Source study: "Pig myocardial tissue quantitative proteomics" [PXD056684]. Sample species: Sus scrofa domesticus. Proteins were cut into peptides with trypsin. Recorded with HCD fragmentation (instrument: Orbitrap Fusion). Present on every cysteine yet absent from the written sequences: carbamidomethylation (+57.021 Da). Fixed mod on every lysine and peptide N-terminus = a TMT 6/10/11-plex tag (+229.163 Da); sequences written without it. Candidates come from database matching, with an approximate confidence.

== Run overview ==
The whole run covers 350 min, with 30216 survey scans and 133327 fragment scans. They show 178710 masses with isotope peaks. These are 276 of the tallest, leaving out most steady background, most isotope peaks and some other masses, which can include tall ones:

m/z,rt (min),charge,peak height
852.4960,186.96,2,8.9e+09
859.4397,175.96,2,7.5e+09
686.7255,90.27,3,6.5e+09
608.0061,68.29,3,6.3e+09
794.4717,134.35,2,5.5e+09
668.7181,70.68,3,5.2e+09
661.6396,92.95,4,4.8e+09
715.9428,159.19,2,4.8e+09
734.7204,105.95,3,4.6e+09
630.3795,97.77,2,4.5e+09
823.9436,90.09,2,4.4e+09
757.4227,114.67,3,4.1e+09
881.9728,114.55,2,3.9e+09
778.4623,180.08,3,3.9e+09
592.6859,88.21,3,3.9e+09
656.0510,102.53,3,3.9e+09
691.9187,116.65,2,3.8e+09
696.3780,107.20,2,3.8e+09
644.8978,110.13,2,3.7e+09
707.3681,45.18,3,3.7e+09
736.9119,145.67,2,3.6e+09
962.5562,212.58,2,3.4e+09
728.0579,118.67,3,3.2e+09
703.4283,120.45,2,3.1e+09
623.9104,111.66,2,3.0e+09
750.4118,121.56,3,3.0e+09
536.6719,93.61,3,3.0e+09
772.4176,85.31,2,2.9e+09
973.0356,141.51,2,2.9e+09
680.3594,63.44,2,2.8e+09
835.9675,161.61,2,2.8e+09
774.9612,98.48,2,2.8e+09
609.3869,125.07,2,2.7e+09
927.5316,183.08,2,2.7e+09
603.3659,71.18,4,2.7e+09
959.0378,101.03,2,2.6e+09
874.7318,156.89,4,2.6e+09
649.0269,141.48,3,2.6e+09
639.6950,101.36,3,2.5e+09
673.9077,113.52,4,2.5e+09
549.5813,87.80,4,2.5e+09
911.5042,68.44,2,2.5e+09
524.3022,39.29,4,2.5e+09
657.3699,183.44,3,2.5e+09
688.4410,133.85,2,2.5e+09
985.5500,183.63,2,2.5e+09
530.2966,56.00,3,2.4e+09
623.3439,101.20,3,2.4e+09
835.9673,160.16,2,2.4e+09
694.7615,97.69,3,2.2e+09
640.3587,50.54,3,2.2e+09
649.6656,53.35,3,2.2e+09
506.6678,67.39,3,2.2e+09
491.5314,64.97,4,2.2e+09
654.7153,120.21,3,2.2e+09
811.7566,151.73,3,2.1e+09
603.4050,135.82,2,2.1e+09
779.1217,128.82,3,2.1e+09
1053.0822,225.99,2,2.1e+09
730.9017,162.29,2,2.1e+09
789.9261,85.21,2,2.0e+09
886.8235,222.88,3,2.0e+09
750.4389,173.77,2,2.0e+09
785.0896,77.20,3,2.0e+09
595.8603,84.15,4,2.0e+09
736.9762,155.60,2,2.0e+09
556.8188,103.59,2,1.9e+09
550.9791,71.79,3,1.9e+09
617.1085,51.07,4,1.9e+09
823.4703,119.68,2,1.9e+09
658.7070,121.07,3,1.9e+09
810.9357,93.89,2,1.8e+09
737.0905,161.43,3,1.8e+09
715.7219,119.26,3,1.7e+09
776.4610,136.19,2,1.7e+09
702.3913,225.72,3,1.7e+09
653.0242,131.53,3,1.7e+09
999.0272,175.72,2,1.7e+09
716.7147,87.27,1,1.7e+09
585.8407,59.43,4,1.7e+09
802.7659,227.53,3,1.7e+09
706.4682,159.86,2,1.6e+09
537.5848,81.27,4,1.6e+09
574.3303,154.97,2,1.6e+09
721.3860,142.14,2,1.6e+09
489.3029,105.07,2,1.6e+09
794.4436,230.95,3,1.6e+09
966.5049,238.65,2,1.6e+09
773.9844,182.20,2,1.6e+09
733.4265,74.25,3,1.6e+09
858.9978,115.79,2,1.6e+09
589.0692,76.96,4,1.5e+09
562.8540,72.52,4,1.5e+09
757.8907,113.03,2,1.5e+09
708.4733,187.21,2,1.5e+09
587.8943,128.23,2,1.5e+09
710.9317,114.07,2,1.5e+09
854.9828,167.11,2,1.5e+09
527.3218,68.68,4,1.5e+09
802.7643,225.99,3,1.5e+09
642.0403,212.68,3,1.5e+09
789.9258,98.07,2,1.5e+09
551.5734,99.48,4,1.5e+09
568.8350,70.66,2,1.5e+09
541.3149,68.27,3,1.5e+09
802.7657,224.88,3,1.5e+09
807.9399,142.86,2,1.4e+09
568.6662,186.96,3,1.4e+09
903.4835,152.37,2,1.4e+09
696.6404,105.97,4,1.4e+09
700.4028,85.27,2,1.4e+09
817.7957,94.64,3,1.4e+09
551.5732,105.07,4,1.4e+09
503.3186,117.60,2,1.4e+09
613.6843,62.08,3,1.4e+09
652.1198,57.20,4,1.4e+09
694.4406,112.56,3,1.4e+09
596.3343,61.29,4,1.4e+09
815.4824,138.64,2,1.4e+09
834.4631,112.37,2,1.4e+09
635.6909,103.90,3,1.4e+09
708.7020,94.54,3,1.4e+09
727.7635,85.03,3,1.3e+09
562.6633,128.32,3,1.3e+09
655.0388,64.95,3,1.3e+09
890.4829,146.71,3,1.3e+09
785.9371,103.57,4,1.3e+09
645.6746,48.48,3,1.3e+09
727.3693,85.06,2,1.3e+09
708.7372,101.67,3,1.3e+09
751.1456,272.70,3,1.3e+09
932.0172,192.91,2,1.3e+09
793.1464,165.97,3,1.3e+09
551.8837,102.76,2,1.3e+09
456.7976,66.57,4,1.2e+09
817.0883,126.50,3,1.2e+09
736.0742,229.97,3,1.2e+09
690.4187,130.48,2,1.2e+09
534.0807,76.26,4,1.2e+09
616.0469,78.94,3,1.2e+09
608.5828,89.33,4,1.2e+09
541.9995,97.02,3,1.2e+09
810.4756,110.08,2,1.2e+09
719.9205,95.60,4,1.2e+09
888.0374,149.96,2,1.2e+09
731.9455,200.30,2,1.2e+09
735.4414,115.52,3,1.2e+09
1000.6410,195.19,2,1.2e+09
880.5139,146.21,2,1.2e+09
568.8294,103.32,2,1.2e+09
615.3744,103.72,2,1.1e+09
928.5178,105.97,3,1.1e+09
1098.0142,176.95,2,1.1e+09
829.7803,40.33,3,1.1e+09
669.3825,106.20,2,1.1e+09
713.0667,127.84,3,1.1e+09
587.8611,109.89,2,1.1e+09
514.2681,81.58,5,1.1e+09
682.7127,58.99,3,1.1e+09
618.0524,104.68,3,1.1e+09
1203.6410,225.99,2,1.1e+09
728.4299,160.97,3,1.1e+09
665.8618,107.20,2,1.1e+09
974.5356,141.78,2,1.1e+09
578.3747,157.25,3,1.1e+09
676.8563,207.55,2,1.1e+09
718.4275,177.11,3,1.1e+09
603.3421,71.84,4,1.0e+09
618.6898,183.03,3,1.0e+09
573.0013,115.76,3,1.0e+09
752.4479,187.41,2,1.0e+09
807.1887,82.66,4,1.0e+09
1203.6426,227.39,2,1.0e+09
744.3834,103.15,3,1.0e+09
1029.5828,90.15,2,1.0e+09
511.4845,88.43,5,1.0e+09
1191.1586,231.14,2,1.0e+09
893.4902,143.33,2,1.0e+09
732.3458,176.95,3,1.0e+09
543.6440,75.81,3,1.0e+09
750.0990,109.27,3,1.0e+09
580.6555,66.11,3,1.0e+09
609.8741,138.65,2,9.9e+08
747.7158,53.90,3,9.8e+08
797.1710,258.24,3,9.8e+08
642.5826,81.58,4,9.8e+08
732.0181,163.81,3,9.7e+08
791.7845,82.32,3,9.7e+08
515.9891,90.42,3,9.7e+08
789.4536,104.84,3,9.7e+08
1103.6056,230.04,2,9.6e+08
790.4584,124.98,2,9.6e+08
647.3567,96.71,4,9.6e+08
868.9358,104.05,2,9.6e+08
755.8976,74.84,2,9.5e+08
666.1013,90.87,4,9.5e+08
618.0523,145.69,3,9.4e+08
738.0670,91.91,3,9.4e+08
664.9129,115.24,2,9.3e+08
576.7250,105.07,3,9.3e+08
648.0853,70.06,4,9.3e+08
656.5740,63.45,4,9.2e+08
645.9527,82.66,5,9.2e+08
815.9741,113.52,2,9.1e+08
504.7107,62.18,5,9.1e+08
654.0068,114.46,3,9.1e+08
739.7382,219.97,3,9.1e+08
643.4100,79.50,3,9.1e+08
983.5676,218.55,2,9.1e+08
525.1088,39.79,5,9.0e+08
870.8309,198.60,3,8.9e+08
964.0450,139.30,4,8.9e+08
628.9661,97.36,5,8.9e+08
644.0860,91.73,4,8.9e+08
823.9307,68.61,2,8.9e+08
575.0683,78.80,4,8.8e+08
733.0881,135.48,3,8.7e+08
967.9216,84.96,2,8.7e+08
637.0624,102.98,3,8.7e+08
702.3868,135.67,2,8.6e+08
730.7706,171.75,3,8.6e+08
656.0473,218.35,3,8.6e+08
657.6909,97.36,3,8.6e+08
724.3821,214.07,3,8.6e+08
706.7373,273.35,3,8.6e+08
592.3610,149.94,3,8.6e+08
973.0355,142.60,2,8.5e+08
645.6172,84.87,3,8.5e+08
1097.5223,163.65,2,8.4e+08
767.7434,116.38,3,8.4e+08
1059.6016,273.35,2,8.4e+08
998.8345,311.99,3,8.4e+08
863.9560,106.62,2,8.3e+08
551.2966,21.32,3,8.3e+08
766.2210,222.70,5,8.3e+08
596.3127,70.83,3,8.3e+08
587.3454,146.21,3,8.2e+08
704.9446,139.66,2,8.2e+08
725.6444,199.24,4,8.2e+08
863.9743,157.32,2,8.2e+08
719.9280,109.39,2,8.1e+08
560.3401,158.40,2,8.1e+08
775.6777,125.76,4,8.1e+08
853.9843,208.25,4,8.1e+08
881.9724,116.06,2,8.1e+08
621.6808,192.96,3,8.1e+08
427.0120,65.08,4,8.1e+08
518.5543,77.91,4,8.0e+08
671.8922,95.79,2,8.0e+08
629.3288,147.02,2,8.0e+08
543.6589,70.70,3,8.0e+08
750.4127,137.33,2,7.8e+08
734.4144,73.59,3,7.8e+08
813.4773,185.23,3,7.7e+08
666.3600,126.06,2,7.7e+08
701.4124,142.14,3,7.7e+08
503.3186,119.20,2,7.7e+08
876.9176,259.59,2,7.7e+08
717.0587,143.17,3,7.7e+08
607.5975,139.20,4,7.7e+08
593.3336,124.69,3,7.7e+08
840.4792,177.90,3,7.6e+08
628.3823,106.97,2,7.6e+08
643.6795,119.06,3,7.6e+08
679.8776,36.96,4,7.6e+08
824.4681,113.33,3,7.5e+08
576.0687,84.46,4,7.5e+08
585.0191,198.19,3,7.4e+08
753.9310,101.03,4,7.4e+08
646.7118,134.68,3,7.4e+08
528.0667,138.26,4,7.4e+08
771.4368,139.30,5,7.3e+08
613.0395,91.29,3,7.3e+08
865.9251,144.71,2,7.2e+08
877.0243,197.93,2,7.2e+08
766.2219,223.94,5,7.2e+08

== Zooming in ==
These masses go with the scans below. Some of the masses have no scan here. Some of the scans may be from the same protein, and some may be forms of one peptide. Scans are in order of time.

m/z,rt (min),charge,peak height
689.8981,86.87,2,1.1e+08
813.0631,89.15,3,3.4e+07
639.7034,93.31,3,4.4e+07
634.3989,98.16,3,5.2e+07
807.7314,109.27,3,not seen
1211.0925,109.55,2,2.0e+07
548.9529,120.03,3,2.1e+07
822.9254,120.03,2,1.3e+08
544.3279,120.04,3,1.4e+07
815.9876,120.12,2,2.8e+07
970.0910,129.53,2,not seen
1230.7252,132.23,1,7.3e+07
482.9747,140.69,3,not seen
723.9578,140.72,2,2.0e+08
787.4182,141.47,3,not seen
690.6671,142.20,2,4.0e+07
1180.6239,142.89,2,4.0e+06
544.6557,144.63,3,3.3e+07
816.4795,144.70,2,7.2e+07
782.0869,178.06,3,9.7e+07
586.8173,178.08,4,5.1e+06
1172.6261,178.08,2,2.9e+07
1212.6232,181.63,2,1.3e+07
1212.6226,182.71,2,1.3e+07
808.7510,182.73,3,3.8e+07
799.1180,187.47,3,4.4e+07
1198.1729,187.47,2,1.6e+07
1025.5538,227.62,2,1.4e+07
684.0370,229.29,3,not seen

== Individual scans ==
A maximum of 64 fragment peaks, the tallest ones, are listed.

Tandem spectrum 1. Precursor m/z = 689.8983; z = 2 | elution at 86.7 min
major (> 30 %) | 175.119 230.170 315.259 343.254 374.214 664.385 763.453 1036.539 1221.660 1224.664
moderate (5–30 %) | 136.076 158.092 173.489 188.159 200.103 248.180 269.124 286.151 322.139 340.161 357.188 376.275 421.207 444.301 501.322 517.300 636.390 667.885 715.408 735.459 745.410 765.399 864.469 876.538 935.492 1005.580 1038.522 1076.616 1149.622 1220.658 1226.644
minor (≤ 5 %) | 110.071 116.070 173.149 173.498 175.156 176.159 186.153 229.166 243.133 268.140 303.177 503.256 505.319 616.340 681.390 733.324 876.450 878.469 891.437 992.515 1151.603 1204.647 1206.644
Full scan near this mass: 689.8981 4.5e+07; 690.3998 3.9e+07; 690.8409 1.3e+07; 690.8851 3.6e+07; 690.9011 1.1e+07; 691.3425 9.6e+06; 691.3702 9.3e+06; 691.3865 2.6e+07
Suggested sequence: ITGYVIEAQR (0.99)
Peak identities:
175.12,y1
303.18,y2
374.21,y3
503.26,y4
616.34,y5
715.41,y6
878.47,y7
935.49,y8
1036.54,y9
343.25,b1
444.30,b2
501.32,b3
664.39,b4
763.45,b5
876.54,b6
1005.58,b7
1076.62,b8
158.09,y1-NH3
286.15,y2-NH3
357.19,y3-NH3
315.26,a1
636.39,a4
735.46,a5
681.39,precursor-NH3(2+)
200.10,int(AQ)
243.13,int(IE)
322.14,int(TGY)
421.21,int(TGYV)
136.08,Imm-Y
230.17,whole tag

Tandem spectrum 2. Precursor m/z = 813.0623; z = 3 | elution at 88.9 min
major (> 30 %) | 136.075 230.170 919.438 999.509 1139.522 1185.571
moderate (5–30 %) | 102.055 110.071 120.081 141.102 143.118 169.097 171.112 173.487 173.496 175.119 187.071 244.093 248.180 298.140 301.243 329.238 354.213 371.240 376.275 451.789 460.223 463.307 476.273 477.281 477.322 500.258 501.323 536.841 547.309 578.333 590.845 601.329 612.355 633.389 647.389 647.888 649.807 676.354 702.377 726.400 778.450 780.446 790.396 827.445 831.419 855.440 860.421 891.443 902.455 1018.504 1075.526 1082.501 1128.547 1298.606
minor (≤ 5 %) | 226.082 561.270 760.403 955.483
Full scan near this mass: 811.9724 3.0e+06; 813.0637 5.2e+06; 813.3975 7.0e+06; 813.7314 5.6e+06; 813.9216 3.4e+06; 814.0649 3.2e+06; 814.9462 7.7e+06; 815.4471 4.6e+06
Suggested sequence: VM[+15.9949]AENEYGIGEPAETTEPVR (0.99)
Peak identities:
175.12,y1
371.24,y3
601.33,y5
702.38,y6
831.42,y7
902.46,y8
999.51,y9
500.26,y9(2+)
1128.55,y10
1185.57,y11
329.24,b1
476.27,b2
547.31,b3
676.35,b4
790.40,b5
919.44,b6
1082.50,b7
1139.52,b8
354.21,y3-NH3
612.36,b4-CH4SO
726.40,b5-CH4SO
855.44,b6-CH4SO
1018.50,b7-CH4SO
1075.53,b8-CH4SO
301.24,a1
891.44,a6
141.10,int(PA-CO)
143.12,int(GI-CO)
169.10,int(PA)
171.11,int(GI)
187.07,int(GE)
226.08,int(EN-H2O)
244.09,int(EN)
298.14,int(EPA)
102.06,Imm-E
136.08,Imm-Y
230.17,whole tag

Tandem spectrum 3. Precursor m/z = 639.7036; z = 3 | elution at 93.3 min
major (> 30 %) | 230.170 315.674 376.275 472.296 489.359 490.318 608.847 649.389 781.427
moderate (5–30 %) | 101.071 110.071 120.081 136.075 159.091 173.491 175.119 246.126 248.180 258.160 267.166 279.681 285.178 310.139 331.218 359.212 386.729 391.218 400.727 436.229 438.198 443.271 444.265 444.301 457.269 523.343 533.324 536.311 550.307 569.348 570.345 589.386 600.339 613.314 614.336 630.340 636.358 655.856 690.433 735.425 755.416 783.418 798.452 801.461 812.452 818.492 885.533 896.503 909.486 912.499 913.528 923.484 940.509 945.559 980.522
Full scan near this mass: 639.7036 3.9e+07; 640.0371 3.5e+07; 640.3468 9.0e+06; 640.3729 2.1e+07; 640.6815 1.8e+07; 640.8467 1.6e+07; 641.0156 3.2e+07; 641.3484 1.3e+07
Suggested sequence: ERN[+0.9840]GILWQTVNK (0.99)
Peak identities:
376.28,y1
490.32,y2
589.39,y3
690.43,y4
818.49,y5
359.21,b1
258.16,b2(2+)
630.34,b3
315.67,b3(2+)
400.73,b5(2+)
913.53,b6
457.27,b6(2+)
550.31,b7(2+)
614.34,b8(2+)
801.46,y5-NH3
613.31,b3-NH3
783.42,b5-NH3
896.50,b6-NH3
655.86,b9-H2O(2+)
331.22,a1
885.53,a6
101.07,Imm-Q
159.09,Imm-W
230.17,whole tag

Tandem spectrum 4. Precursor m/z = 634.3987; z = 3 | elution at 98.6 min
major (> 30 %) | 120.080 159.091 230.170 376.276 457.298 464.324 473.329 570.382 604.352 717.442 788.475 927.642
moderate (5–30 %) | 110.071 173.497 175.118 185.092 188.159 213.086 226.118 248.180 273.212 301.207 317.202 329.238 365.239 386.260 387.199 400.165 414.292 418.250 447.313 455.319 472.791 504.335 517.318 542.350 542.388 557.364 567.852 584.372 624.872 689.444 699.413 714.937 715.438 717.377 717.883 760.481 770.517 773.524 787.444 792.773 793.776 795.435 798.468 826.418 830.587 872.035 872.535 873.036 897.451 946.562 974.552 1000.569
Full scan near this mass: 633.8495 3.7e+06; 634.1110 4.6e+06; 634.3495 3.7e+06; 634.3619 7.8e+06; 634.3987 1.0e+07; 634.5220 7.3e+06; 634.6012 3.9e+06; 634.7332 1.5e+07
Suggested sequence: STVSLAWPKPK (0.99)
Peak identities:
376.28,y1
473.33,y2
830.59,y3
927.64,y4
464.32,y4(2+)
557.36,y5(2+)
317.20,b1
418.25,b2
517.32,b3
604.35,b4
717.44,b5
788.48,b6
974.55,b7
714.94,b9(2+)
455.32,y2-H2O
584.37,y6-NH3(2+)
689.44,a5
760.48,a6
946.56,a7
159.09,Imm-W
230.17,whole tag
715.44,b9(2+) M+1

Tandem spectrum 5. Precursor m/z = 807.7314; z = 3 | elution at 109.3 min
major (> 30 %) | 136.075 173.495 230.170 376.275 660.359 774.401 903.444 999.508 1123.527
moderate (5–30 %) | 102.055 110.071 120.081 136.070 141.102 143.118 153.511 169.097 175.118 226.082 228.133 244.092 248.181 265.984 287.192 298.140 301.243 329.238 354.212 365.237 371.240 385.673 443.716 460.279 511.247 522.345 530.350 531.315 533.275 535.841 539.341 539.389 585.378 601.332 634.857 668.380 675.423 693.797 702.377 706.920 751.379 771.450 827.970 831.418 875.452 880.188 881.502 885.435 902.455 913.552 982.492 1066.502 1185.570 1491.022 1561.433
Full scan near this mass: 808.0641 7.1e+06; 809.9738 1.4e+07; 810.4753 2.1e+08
Compared with scan 2, this peptide measures about 15.99 Da lighter. The peaks in common include scan 2's y1, y3, y5, y6, y7, y8, y9 and y11. Shifted by that mass: that scan's b2 to 460.28, b3 to 531.32, b4 to 660.36, b5 to 774.40, b6 to 903.44.
Suggested sequence: VMAENEYGIGEPAETTEPVR (0.99)
Peak identities:
175.12,y1
371.24,y3
601.33,y5
702.38,y6
831.42,y7
902.46,y8
999.51,y9
1185.57,y11
329.24,b1
460.28,b2
531.32,b3
660.36,b4
774.40,b5
903.44,b6
1066.50,b7
1123.53,b8
354.21,y3-NH3
885.44,b6-H2O
301.24,a1
875.45,a6
141.10,int(PA-CO)
169.10,int(PA)
226.08,int(EN-H2O)
228.13,int(GIG)
244.09,int(EN)
298.14,int(EPA)
102.06,Imm-E
136.08,Imm-Y
230.17,whole tag

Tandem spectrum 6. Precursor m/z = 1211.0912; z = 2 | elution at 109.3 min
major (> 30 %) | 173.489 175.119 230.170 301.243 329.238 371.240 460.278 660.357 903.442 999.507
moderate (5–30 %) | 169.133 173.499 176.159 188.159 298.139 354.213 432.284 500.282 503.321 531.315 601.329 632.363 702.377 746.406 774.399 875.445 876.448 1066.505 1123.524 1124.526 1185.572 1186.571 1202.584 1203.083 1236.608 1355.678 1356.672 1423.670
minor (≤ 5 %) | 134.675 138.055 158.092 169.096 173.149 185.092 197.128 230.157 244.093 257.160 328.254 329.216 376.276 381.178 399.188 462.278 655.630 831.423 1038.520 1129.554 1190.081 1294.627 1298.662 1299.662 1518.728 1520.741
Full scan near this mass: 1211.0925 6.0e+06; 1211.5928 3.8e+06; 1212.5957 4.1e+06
The same neutral mass as scan 5, in a different charge state and at about the same time. Shared peaks include that scan's b8, y1, y3, y5, y6, y7, y9 and y11.
Suggested sequence: VMAENEYGIGEPAETTEPVR (0.99)
Peak identities:
175.12,y1
371.24,y3
500.28,y4
601.33,y5
702.38,y6
831.42,y7
999.51,y9
1185.57,y11
1298.66,y12
1355.68,y13
1518.73,y14
329.24,b1
460.28,b2
531.32,b3
660.36,b4
774.40,b5
903.44,b6
1066.51,b7
1123.52,b8
1236.61,b9
158.09,y1-NH3
257.16,y2-NH3
354.21,y3-NH3
301.24,a1
432.28,a2
503.32,a3
632.36,a4
746.41,a5
875.45,a6
1202.58,precursor-NH3(2+)
169.10,int(PA)
169.13,int(PV-CO)
197.13,int(PV)
244.09,int(EN)
298.14,int(EPA)
399.19,int(PAET)
230.17,whole tag
1124.53,b8 M+1
1186.57,y11 M+1
1203.08,precursor-NH3(2+) M+1
1299.66,y12 M+1
1356.67,y13 M+1

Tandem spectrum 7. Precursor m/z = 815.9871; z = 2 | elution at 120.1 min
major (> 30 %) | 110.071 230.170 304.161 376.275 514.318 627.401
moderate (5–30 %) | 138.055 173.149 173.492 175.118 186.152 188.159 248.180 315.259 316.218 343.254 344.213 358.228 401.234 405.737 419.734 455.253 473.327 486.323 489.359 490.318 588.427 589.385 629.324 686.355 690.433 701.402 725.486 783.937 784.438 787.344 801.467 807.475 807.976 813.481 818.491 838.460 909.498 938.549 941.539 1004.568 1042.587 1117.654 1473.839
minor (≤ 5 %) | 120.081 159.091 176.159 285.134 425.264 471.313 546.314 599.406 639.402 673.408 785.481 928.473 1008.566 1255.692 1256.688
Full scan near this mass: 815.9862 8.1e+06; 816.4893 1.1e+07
Against scan 3, the neutral mass is about 286.13 Da lighter. Shared peaks include scan 3's y1, y2, y3, y4 and y5. Shifted by that mass: scan 3's b3 to 344.21 (b1 here), b6 to 627.40 (b4 here).
Suggested sequence: NGILWQTVNK (0.99)
Peak identities:
376.28,y1
490.32,y2
589.39,y3
690.43,y4
818.49,y5
1004.57,y6
1117.65,y7
344.21,b1
401.23,b2
514.32,b3
627.40,b4
813.48,b5
941.54,b6
1042.59,b7
1255.69,b9
673.41,y4-NH3
801.47,y5-NH3
316.22,a1
486.32,a3
599.41,a4
785.48,a5
807.48,precursor-NH3(2+)
159.09,Imm-W
230.17,whole tag
807.98,precursor-NH3(2+) M+1
1256.69,b9 M+1

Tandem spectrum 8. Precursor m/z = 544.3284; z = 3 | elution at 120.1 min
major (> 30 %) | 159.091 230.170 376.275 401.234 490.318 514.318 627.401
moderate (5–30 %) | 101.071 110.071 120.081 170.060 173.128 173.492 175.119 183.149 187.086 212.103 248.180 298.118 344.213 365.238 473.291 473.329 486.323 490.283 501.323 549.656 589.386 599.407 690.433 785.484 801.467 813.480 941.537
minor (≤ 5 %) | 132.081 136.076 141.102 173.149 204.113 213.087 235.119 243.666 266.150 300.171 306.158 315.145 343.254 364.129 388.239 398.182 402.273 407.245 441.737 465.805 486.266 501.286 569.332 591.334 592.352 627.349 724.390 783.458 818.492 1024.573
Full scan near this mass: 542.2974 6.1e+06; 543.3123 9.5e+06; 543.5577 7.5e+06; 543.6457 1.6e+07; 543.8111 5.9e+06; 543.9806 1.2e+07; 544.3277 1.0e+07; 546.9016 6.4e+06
The same neutral mass as scan 7, in a different charge state and at about the same time. Recurring here: scan 7's b4, b5, b6, y1, y2, y3, y4 and y5.
Suggested sequence: NGILWQTVNK (0.99)
Peak identities:
376.28,y1
490.32,y2
589.39,y3
690.43,y4
818.49,y5
344.21,b1
401.23,b2
514.32,b3
627.40,b4
813.48,b5
941.54,b6
473.29,y2-NH3
801.47,y5-NH3
1024.57,b7-H2O
486.32,a3
599.41,a4
785.48,a5
300.17,int(LW)
315.15,int(WQ)
101.07,Imm-Q
159.09,Imm-W
230.17,whole tag

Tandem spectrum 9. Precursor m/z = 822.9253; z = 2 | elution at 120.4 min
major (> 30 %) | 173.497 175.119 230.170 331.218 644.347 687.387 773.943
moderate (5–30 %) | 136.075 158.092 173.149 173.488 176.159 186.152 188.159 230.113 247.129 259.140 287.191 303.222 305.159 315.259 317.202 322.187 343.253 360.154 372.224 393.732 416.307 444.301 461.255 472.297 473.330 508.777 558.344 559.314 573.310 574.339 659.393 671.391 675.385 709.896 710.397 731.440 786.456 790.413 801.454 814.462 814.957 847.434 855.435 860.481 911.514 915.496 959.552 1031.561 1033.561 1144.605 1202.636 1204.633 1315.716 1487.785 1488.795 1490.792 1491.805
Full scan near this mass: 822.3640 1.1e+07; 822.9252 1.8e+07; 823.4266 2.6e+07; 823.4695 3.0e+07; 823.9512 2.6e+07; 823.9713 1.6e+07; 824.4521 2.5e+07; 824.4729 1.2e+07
Suggested sequence: SSGLTDGIAYEFR (0.99)
Peak identities:
175.12,y1
322.19,y2
855.44,y7
317.20,b1
461.26,b3
574.34,b4
675.39,b5
790.41,b6
847.43,b7
1031.56,b9
158.09,y1-NH3
305.16,y2-NH3
136.08,Imm-Y
230.17,whole tag
Likely co-fragmented peptide: TINEVETQILTR [z=2] - b2 444.30, b3 558.34, b4 687.39, y6 731.44, b5 786.46, y7 860.48, b6 915.50, y8 959.55, b8 1144.61, y10 1202.64, y11 1315.72

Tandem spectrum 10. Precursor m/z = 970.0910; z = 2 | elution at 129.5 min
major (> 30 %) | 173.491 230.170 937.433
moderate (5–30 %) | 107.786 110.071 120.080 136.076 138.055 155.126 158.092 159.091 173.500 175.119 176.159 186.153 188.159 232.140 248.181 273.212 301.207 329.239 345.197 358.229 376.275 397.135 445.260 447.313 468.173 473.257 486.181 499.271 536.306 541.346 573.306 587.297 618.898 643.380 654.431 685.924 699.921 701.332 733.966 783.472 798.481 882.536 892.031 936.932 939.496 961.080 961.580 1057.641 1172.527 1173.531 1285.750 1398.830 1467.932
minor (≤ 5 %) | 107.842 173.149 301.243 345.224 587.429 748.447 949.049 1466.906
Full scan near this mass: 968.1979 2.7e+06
Suggested sequence: AGDNIKVEIPVLGR (0.99)
Peak identities:
175.12,y1
232.14,y2
345.22,y3
541.35,y5
654.43,y6
783.47,y7
882.54,y8
733.97,y11(2+)
301.21,b1
358.23,b2
473.26,b3
587.30,b4
1057.64,b6
1285.75,b8
643.38,b8(2+)
1398.83,b9
699.92,b9(2+)
748.45,b10(2+)
158.09,y1-NH3
273.21,a1
445.26,a3
961.08,precursor-H2O(2+)
961.58,precursor-NH3(2+)
230.17,whole tag

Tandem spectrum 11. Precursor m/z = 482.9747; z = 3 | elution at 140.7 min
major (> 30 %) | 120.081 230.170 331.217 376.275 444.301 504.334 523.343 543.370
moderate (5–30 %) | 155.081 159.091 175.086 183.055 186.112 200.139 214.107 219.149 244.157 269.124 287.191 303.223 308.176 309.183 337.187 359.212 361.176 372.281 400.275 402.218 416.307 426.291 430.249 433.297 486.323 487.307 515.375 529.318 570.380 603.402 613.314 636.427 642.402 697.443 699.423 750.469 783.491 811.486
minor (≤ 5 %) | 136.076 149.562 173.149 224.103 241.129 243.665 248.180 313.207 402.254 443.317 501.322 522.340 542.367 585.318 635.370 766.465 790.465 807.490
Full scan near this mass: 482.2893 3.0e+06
Suggested sequence: TIVPGNIFK (0.99)
Peak identities:
376.28,y1
523.34,y2
636.43,y3
750.47,y4
807.49,y5
331.22,b1
444.30,b2
543.37,b3
697.44,b5
811.49,b6
790.47,y5-NH3
426.29,b2-H2O
303.22,a1
416.31,a2
515.38,a3
783.49,a6
155.08,int(PG)
269.12,int(PGN)
120.08,Imm-F
230.17,whole tag

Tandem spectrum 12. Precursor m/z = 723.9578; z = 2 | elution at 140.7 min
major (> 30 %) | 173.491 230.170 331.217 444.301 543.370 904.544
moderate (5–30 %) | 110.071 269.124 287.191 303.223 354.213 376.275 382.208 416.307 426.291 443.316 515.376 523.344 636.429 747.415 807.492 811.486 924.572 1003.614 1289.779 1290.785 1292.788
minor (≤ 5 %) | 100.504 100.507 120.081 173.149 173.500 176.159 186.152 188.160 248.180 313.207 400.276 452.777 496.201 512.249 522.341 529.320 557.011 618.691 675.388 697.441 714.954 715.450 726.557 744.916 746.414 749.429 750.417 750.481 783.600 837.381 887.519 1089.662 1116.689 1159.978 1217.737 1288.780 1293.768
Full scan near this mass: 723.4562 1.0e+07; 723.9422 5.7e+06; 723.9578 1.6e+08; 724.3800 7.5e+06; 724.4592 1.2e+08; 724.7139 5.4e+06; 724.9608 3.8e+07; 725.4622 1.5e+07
Same neutral mass as scan 11, in a different charge state and at about the same time. The peaks in common include scan 11's b2, b3, b5, b6, y1, y2, y3 and y5.
Suggested sequence: TIVPGNIFK (0.99)
Peak identities:
376.28,y1
523.34,y2
636.43,y3
807.49,y5
904.54,y6
452.78,y6(2+)
1003.61,y7
1116.69,y8
331.22,b1
444.30,b2
543.37,b3
697.44,b5
811.49,b6
924.57,b7
887.52,y6-NH3
426.29,b2-H2O
303.22,a1
416.31,a2
515.38,a3
714.95,precursor-H2O(2+)
715.45,precursor-NH3(2+)
269.12,int(PGN)
382.21,int(PGNI)
120.08,Imm-F
230.17,whole tag

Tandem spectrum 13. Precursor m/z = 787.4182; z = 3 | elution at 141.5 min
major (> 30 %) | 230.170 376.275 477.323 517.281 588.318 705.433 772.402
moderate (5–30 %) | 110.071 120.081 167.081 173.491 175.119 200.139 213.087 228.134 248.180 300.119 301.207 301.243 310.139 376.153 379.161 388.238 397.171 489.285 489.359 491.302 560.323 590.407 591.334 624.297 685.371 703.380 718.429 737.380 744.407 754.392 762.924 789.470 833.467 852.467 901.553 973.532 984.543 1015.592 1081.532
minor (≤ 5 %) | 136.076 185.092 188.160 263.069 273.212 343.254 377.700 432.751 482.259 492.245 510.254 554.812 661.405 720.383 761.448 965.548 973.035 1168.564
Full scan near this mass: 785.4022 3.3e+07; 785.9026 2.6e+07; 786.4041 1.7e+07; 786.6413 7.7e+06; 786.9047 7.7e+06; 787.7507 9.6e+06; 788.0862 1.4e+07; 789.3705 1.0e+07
Suggested sequence: ASEAPSPPDSLNIM[+15.9949]DITK (0.99)
Peak identities:
376.28,y1
477.32,y2
590.41,y3
705.43,y4
852.47,y5
965.55,y6
301.21,b1
388.24,b2
517.28,b3
588.32,b4
685.37,b5
772.40,b6
1081.53,b9
1168.56,b10
901.55,y6-CH4SO
1015.59,y7-CH4SO
754.39,b6-H2O
273.21,a1
489.29,a3
560.32,a4
744.41,a6
167.08,int(PS-H2O)
185.09,int(PS)
200.14,int(LN-CO)
213.09,int(PD)
228.13,int(LN)
263.07,int(M[+15.9949]D)
300.12,int(PDS)
310.14,int(PPD)
376.15,int(IM[+15.9949]D)
397.17,int(SPPD)
510.25,int(PPDSL)
624.30,int(PPDSLN)
230.17,whole tag

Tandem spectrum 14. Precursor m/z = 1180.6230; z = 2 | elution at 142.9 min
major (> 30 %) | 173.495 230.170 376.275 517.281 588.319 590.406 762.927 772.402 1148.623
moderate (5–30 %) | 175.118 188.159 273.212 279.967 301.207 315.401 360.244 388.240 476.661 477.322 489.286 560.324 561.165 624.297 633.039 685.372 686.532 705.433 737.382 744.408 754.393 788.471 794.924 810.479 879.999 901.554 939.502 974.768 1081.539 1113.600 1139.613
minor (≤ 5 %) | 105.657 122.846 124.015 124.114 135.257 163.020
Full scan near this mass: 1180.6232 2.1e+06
The same neutral mass as scan 13, in a different charge state. The peaks in common include scan 13's b4, b5, b6, b9, y1, y2, y3 and y4.
Suggested sequence: ASEAPSPPDSLNIM[+15.9949]DITK (0.99)
Peak identities:
376.28,y1
477.32,y2
590.41,y3
705.43,y4
794.92,y12(2+)
301.21,b1
388.24,b2
517.28,b3
588.32,b4
685.37,b5
772.40,b6
1081.54,b9
788.47,y5-CH4SO
901.55,y6-CH4SO
762.93,y12-CH4SO(2+)
754.39,b6-H2O
273.21,a1
360.24,a2
489.29,a3
560.32,a4
744.41,a6
1148.62,precursor-CH4SO(2+)
624.30,int(PPDSLN)
230.17,whole tag

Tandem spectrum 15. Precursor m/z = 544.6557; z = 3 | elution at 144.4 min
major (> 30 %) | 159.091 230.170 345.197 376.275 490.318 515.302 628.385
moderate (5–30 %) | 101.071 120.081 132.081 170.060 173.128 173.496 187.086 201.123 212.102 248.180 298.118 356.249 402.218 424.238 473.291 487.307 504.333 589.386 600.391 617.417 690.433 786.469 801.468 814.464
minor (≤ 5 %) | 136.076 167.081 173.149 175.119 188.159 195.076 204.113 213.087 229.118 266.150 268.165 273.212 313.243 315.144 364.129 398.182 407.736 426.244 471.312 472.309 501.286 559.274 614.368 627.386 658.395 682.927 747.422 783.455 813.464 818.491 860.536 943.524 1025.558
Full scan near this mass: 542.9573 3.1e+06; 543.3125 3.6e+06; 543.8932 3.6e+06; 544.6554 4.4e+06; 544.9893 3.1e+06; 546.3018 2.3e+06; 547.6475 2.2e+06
Relative to scan 8, the neutral mass is about 0.98 Da heavier. Recurring here: scan 8's y1, y2, y3, y4 and y5. Moved by the same mass: scan 8's b1 to 345.20, b2 to 402.22, b3 to 515.30, b4 to 628.39, b5 to 814.46.
Suggested sequence: N[+0.9840]GILWQTVNK (0.99)
Peak identities:
376.28,y1
490.32,y2
589.39,y3
690.43,y4
818.49,y5
345.20,b1
402.22,b2
515.30,b3
628.39,b4
814.46,b5
472.31,y2-H2O
473.29,y2-NH3
801.47,y5-NH3
1025.56,b7-H2O
487.31,a3
600.39,a4
786.47,a5
173.13,int(TV-CO)
201.12,int(TV)
315.14,int(WQ)
101.07,Imm-Q
159.09,Imm-W
230.17,whole tag

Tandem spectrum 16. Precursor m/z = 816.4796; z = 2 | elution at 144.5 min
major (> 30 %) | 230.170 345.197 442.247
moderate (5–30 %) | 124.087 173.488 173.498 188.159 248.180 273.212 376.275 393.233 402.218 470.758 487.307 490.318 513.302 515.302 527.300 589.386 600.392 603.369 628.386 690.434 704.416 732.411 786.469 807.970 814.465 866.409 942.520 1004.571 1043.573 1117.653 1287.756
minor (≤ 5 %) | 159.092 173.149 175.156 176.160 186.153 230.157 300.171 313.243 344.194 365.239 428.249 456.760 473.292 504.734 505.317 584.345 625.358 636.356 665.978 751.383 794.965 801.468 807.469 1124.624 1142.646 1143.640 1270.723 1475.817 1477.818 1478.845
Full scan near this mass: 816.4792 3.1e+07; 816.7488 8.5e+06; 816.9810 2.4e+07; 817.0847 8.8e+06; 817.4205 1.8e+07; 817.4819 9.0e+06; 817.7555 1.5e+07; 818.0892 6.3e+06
The same neutral mass as scan 15, at another charge and at about the same time. Recurring here: scan 15's b2, b3, b4, b5, y1, y2, y3 and y4.
Suggested sequence: N[+0.9840]GILWQTVNK (0.99)
Peak identities:
376.28,y1
490.32,y2
589.39,y3
690.43,y4
1004.57,y6
1117.65,y7
1287.76,y9
345.20,b1
402.22,b2
515.30,b3
628.39,b4
814.47,b5
942.52,b6
1043.57,b7
1142.65,b8
473.29,y2-NH3
801.47,y5-NH3
1270.72,y9-NH3
1124.62,b8-H2O
487.31,a3
600.39,a4
786.47,a5
807.47,precursor-H2O(2+)
807.97,precursor-NH3(2+)
300.17,int(LW)
159.09,Imm-W
230.17,whole tag
1143.64,b8 M+1

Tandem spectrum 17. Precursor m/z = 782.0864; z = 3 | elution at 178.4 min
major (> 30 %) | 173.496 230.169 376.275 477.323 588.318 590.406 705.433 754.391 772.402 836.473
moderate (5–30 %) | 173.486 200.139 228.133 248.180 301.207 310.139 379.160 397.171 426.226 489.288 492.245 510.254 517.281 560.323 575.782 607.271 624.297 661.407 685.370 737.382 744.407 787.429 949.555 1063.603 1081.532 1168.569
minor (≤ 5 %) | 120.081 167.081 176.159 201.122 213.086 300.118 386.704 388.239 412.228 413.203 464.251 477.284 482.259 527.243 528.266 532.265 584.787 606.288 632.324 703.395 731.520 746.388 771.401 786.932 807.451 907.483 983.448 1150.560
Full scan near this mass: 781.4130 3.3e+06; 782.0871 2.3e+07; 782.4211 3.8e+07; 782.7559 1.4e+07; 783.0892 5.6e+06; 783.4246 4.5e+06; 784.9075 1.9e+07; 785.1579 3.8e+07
Relative to scan 14, the neutral mass is about 15.99 Da lighter. The peaks in common include that scan's b4, b5, b6, b9, y1, y2, y3 and y4. Shifted by that mass, divided by the ion's charge: scan 14's y12(2+) to 786.93.
Suggested sequence: ASEAPSPPDSLNIMDITK (0.99)
Peak identities:
376.28,y1
477.32,y2
590.41,y3
705.43,y4
836.47,y5
949.56,y6
1063.60,y7
786.93,y12(2+)
301.21,b1
388.24,b2
517.28,b3
588.32,b4
685.37,b5
772.40,b6
1081.53,b9
1168.57,b10
754.39,b6-H2O
1150.56,b10-H2O
489.29,a3
560.32,a4
744.41,a6
200.14,int(LN-CO)
201.12,int(SL)
213.09,int(PD)
228.13,int(LN)
300.12,int(PDS)
310.14,int(PPD)
397.17,int(SPPD)
413.20,int(PDSL)
510.25,int(PPDSL)
527.24,int(PDSLN)
624.30,int(PPDSLN)
230.17,whole tag
787.43,y12(2+) M+1

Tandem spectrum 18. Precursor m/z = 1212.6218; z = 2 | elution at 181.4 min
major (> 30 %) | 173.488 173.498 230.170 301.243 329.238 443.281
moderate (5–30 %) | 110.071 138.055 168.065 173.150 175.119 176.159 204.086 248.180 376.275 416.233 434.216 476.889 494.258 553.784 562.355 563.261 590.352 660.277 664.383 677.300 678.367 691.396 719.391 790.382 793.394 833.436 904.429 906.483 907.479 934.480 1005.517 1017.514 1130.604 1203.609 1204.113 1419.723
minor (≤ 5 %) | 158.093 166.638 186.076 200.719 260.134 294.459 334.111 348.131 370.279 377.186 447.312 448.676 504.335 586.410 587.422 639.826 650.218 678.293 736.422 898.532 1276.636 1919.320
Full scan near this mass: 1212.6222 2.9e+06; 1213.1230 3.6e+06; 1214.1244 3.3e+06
Suggested sequence: VNFENTATSTILNINECVR (0.99)
Peak identities:
175.12,y1
434.22,y3
563.26,y4
677.30,y5
790.38,y6
904.43,y7
1017.51,y8
1130.60,y9
1419.72,y12
329.24,b1
443.28,b2
590.35,b3
719.39,b4
833.44,b5
934.48,b6
1005.52,b7
158.09,y1-NH3
660.28,y5-NH3
1276.64,b10-H2O
301.24,a1
562.36,a3
691.40,a4
906.48,a6
1203.61,precursor-H2O(2+)
1204.11,precursor-NH3(2+)
230.17,whole tag
907.48,a6 M+1

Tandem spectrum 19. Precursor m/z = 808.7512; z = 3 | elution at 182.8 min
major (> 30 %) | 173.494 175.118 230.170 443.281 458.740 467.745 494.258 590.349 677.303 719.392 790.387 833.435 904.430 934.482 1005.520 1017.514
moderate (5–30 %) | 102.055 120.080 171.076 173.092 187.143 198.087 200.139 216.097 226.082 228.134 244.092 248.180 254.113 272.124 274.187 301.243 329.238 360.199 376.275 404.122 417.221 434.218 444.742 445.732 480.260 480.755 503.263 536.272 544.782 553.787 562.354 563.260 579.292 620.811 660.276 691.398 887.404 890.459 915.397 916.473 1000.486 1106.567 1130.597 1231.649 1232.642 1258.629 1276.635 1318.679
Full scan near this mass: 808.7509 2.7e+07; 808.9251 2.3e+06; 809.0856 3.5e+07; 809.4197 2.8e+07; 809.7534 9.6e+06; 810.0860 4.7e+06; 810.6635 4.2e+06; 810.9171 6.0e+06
Same neutral mass as scan 18, in a different charge state. The peaks in common include that scan's y1, y3, y4, y5, y6, y7, y8 and y9.
Suggested sequence: VNFENTATSTILNINECVR (0.99)
Peak identities:
175.12,y1
274.19,y2
434.22,y3
563.26,y4
677.30,y5
790.39,y6
904.43,y7
1017.51,y8
1130.60,y9
1231.65,y10
1318.68,y11
329.24,b1
443.28,b2
590.35,b3
719.39,b4
833.44,b5
934.48,b6
1005.52,b7
1106.57,b8
660.28,y5-NH3
887.40,y7-NH3
1000.49,y8-NH3
916.47,b6-H2O
1276.64,b10-H2O
301.24,a1
562.35,a3
691.40,a4
173.09,int(TA)
198.09,int(NT-H2O)
200.14,int(LN-CO)
216.10,int(NT)
226.08,int(EN-H2O)
228.13,int(LN)
244.09,int(EN)
404.12,int(NEC)
102.06,Imm-E
120.08,Imm-F
230.17,whole tag
1232.64,y10 M+1

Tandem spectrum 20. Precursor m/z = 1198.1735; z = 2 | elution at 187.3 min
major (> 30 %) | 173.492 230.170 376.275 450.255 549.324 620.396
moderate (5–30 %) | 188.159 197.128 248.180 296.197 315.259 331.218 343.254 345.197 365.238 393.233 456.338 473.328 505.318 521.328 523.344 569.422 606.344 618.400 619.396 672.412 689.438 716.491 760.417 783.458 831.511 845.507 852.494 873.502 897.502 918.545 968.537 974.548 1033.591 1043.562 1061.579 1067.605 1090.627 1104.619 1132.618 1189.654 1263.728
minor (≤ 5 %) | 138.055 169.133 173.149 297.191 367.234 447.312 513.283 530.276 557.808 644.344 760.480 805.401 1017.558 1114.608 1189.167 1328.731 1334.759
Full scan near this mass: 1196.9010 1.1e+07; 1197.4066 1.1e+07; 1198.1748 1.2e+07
Suggested sequence: YGVGPGITSAPVVANYPFK (0.99)
Peak identities:
376.28,y1
523.34,y2
620.40,y3
783.46,y4
897.50,y5
968.54,y6
1067.61,y7
1263.73,y9
1334.76,y10
393.23,b1
450.26,b2
549.32,b3
606.34,b4
760.42,b6
873.50,b7
974.55,b8
1061.58,b9
1132.62,b10
1328.73,b12
1043.56,b9-H2O
1114.61,b10-H2O
365.24,a1
521.33,a3
845.51,a7
1033.59,a9
1104.62,a10
1189.17,precursor-H2O(2+)
1189.65,precursor-NH3(2+)
169.13,int(PV-CO)
197.13,int(PV)
296.20,int(PVV)
367.23,int(APVV)
644.34,int(PVVANY)
230.17,whole tag
Likely co-fragmented peptide: LLLFSDGNSQGTTAAAIEK [z=2] - b2 456.34, y2 505.32, b3 569.42, y3 618.40, y4 689.44, b4 716.49, y5 760.48, y6 831.51, b6 918.55, y9 1090.63

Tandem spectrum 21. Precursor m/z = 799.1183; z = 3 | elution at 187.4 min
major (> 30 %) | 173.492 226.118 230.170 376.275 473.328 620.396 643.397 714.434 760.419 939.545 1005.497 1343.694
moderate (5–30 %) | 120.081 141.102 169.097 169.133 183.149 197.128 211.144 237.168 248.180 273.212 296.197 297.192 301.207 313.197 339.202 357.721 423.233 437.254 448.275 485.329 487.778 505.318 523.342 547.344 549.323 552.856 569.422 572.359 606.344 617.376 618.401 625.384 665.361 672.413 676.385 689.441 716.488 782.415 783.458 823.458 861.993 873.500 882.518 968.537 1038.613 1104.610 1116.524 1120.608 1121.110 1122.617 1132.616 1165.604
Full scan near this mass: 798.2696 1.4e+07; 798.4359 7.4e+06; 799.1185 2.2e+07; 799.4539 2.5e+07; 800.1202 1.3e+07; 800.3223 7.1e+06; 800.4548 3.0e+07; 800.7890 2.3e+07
Same neutral mass as scan 20, at another charge and at about the same time. The peaks in common include scan 20's b6, b7, b10, y1, y2, y3, y4 and y6.
Suggested sequence: YGVGPGITSAPVVANYPFK (0.99)
Peak identities:
376.28,y1
523.34,y2
620.40,y3
783.46,y4
968.54,y6
549.32,b3
606.34,b4
760.42,b6
873.50,b7
1132.62,b10
296.20,int(PVV)
120.08,Imm-F
230.17,whole tag
Likely co-fragmented peptide: LLLFSDGNSQGTTAAAIEK [z=3] - y2 505.32, b3 569.42, y3 618.40, y4 689.44, b4 716.49

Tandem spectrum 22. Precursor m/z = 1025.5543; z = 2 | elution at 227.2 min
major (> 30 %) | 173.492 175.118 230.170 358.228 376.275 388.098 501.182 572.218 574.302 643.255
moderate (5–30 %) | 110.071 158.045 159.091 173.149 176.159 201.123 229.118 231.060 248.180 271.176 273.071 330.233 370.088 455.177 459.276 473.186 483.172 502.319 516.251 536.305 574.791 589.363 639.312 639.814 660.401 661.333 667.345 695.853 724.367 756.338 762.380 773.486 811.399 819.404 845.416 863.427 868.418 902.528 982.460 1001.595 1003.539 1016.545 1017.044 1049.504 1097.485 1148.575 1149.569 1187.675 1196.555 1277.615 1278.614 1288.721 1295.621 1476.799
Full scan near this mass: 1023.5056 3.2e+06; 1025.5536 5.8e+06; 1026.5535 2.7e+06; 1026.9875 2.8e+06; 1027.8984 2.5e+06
Suggested sequence: QTDSTTWVELATTVIR (0.99)
Peak identities:
175.12,y1
589.36,y5
660.40,y6
773.49,y7
902.53,y8
1001.60,y9
1187.68,y10
1288.72,y11
1476.80,y13
358.23,b1
459.28,b2
574.30,b3
661.33,b4
762.38,b5
863.43,b6
1049.50,b7
1148.58,b8
1277.62,b9
271.18,y2-NH3
845.42,b6-H2O
330.23,a1
1016.55,precursor-H2O(2+)
1017.04,precursor-NH3(2+)
159.09,Imm-W
230.17,whole tag
1149.57,b8 M+1
1278.61,b9 M+1

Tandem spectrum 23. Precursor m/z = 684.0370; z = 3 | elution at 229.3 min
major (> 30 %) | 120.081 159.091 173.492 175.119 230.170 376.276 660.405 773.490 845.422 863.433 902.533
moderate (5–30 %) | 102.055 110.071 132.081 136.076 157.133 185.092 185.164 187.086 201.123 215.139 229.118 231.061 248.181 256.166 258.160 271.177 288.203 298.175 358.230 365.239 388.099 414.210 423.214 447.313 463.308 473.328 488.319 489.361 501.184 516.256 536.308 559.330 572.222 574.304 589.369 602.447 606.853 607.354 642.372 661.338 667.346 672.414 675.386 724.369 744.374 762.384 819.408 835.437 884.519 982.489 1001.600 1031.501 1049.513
The same neutral mass as scan 22, at another charge, but 2 min later. The peaks in common include that scan's b6, b7, y1, y5, y6, y7, y8 and y9.
Suggested sequence: QTDSTTWVELATTVIR (0.99)
Peak identities:
175.12,y1
288.20,y2
488.32,y4
589.37,y5
660.41,y6
773.49,y7
902.53,y8
1001.60,y9
358.23,b1
574.30,b3
661.34,b4
762.38,b5
863.43,b6
1049.51,b7
271.18,y2-NH3
884.52,y8-H2O
744.37,b5-H2O
845.42,b6-H2O
1031.50,b7-H2O
835.44,a6
201.12,int(TV)
229.12,int(VE)
102.06,Imm-E
159.09,Imm-W
230.17,whole tag

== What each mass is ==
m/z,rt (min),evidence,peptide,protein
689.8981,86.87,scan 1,ITGYVIEAQR,Titin (A0A8D1CN76)
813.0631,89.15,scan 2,VM[+15.9949]AENEYGIGEPAETTEPVR,Titin (A0A8D1CN76)
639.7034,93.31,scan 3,ERN[+0.9840]GILWQTVNK,Titin (A0A8D1CN76)
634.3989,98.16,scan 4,STVSLAWPKPK,Titin (A0A8D1CN76)
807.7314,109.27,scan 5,VMAENEYGIGEPAETTEPVR,Titin (A0A8D1CN76)
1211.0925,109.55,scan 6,VMAENEYGIGEPAETTEPVR,Titin (A0A8D1CN76)
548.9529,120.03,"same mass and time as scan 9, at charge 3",SSGLTDGIAYEFR,Titin (A0A8D1CN76)
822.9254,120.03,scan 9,SSGLTDGIAYEFR,Titin (A0A8D1CN76)
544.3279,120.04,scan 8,NGILWQTVNK,Titin (A0A8D1CN76)
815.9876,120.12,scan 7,NGILWQTVNK,Titin (A0A8D1CN76)
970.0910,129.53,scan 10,AGDNIKVEIPVLGR,Titin (A0A8D1CN76)
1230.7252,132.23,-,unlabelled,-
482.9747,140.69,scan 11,TIVPGNIFK,Titin (A0A8D1CN76)
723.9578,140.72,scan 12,TIVPGNIFK,Titin (A0A8D1CN76)
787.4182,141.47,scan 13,ASEAPSPPDSLNIM[+15.9949]DITK,Titin (A0A8D1CN76)
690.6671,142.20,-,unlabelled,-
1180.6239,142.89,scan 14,ASEAPSPPDSLNIM[+15.9949]DITK,Titin (A0A8D1CN76)
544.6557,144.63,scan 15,N[+0.9840]GILWQTVNK,Titin (A0A8D1CN76)
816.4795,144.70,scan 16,N[+0.9840]GILWQTVNK,Titin (A0A8D1CN76)
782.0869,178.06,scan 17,ASEAPSPPDSLNIMDITK,Titin (A0A8D1CN76)
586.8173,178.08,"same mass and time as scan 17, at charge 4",ASEAPSPPDSLNIMDITK,Titin (A0A8D1CN76)
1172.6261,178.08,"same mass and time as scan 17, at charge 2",ASEAPSPPDSLNIMDITK,Titin (A0A8D1CN76)
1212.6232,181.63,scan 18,VNFENTATSTILNINECVR,Titin (A0A8D1CN76)
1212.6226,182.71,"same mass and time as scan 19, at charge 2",VNFENTATSTILNINECVR,Titin (A0A8D1CN76)
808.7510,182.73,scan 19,VNFENTATSTILNINECVR,Titin (A0A8D1CN76)
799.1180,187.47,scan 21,YGVGPGITSAPVVANYPFK,Titin (A0A8D1CN76)
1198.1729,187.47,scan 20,YGVGPGITSAPVVANYPFK,Titin (A0A8D1CN76)
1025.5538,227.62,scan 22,QTDSTTWVELATTVIR,Titin (A0A8D1CN76)
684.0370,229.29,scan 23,QTDSTTWVELATTVIR,Titin (A0A8D1CN76)

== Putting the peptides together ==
- Scans 1, 2, 3, 4, 5, 6, 7, 8, 9, 10, 11, 12, 13, 14, 15, 16, 17, 18, 19, 20, 21, 22 and 23: 12 peptides of Titin (A0A8D1CN76). These scans cover residues 14538-14586, 14593-14602, 14676-14689, 14709-14727, 14797-14812, 14836-14854 and 14896-14929 of its 27023 residues.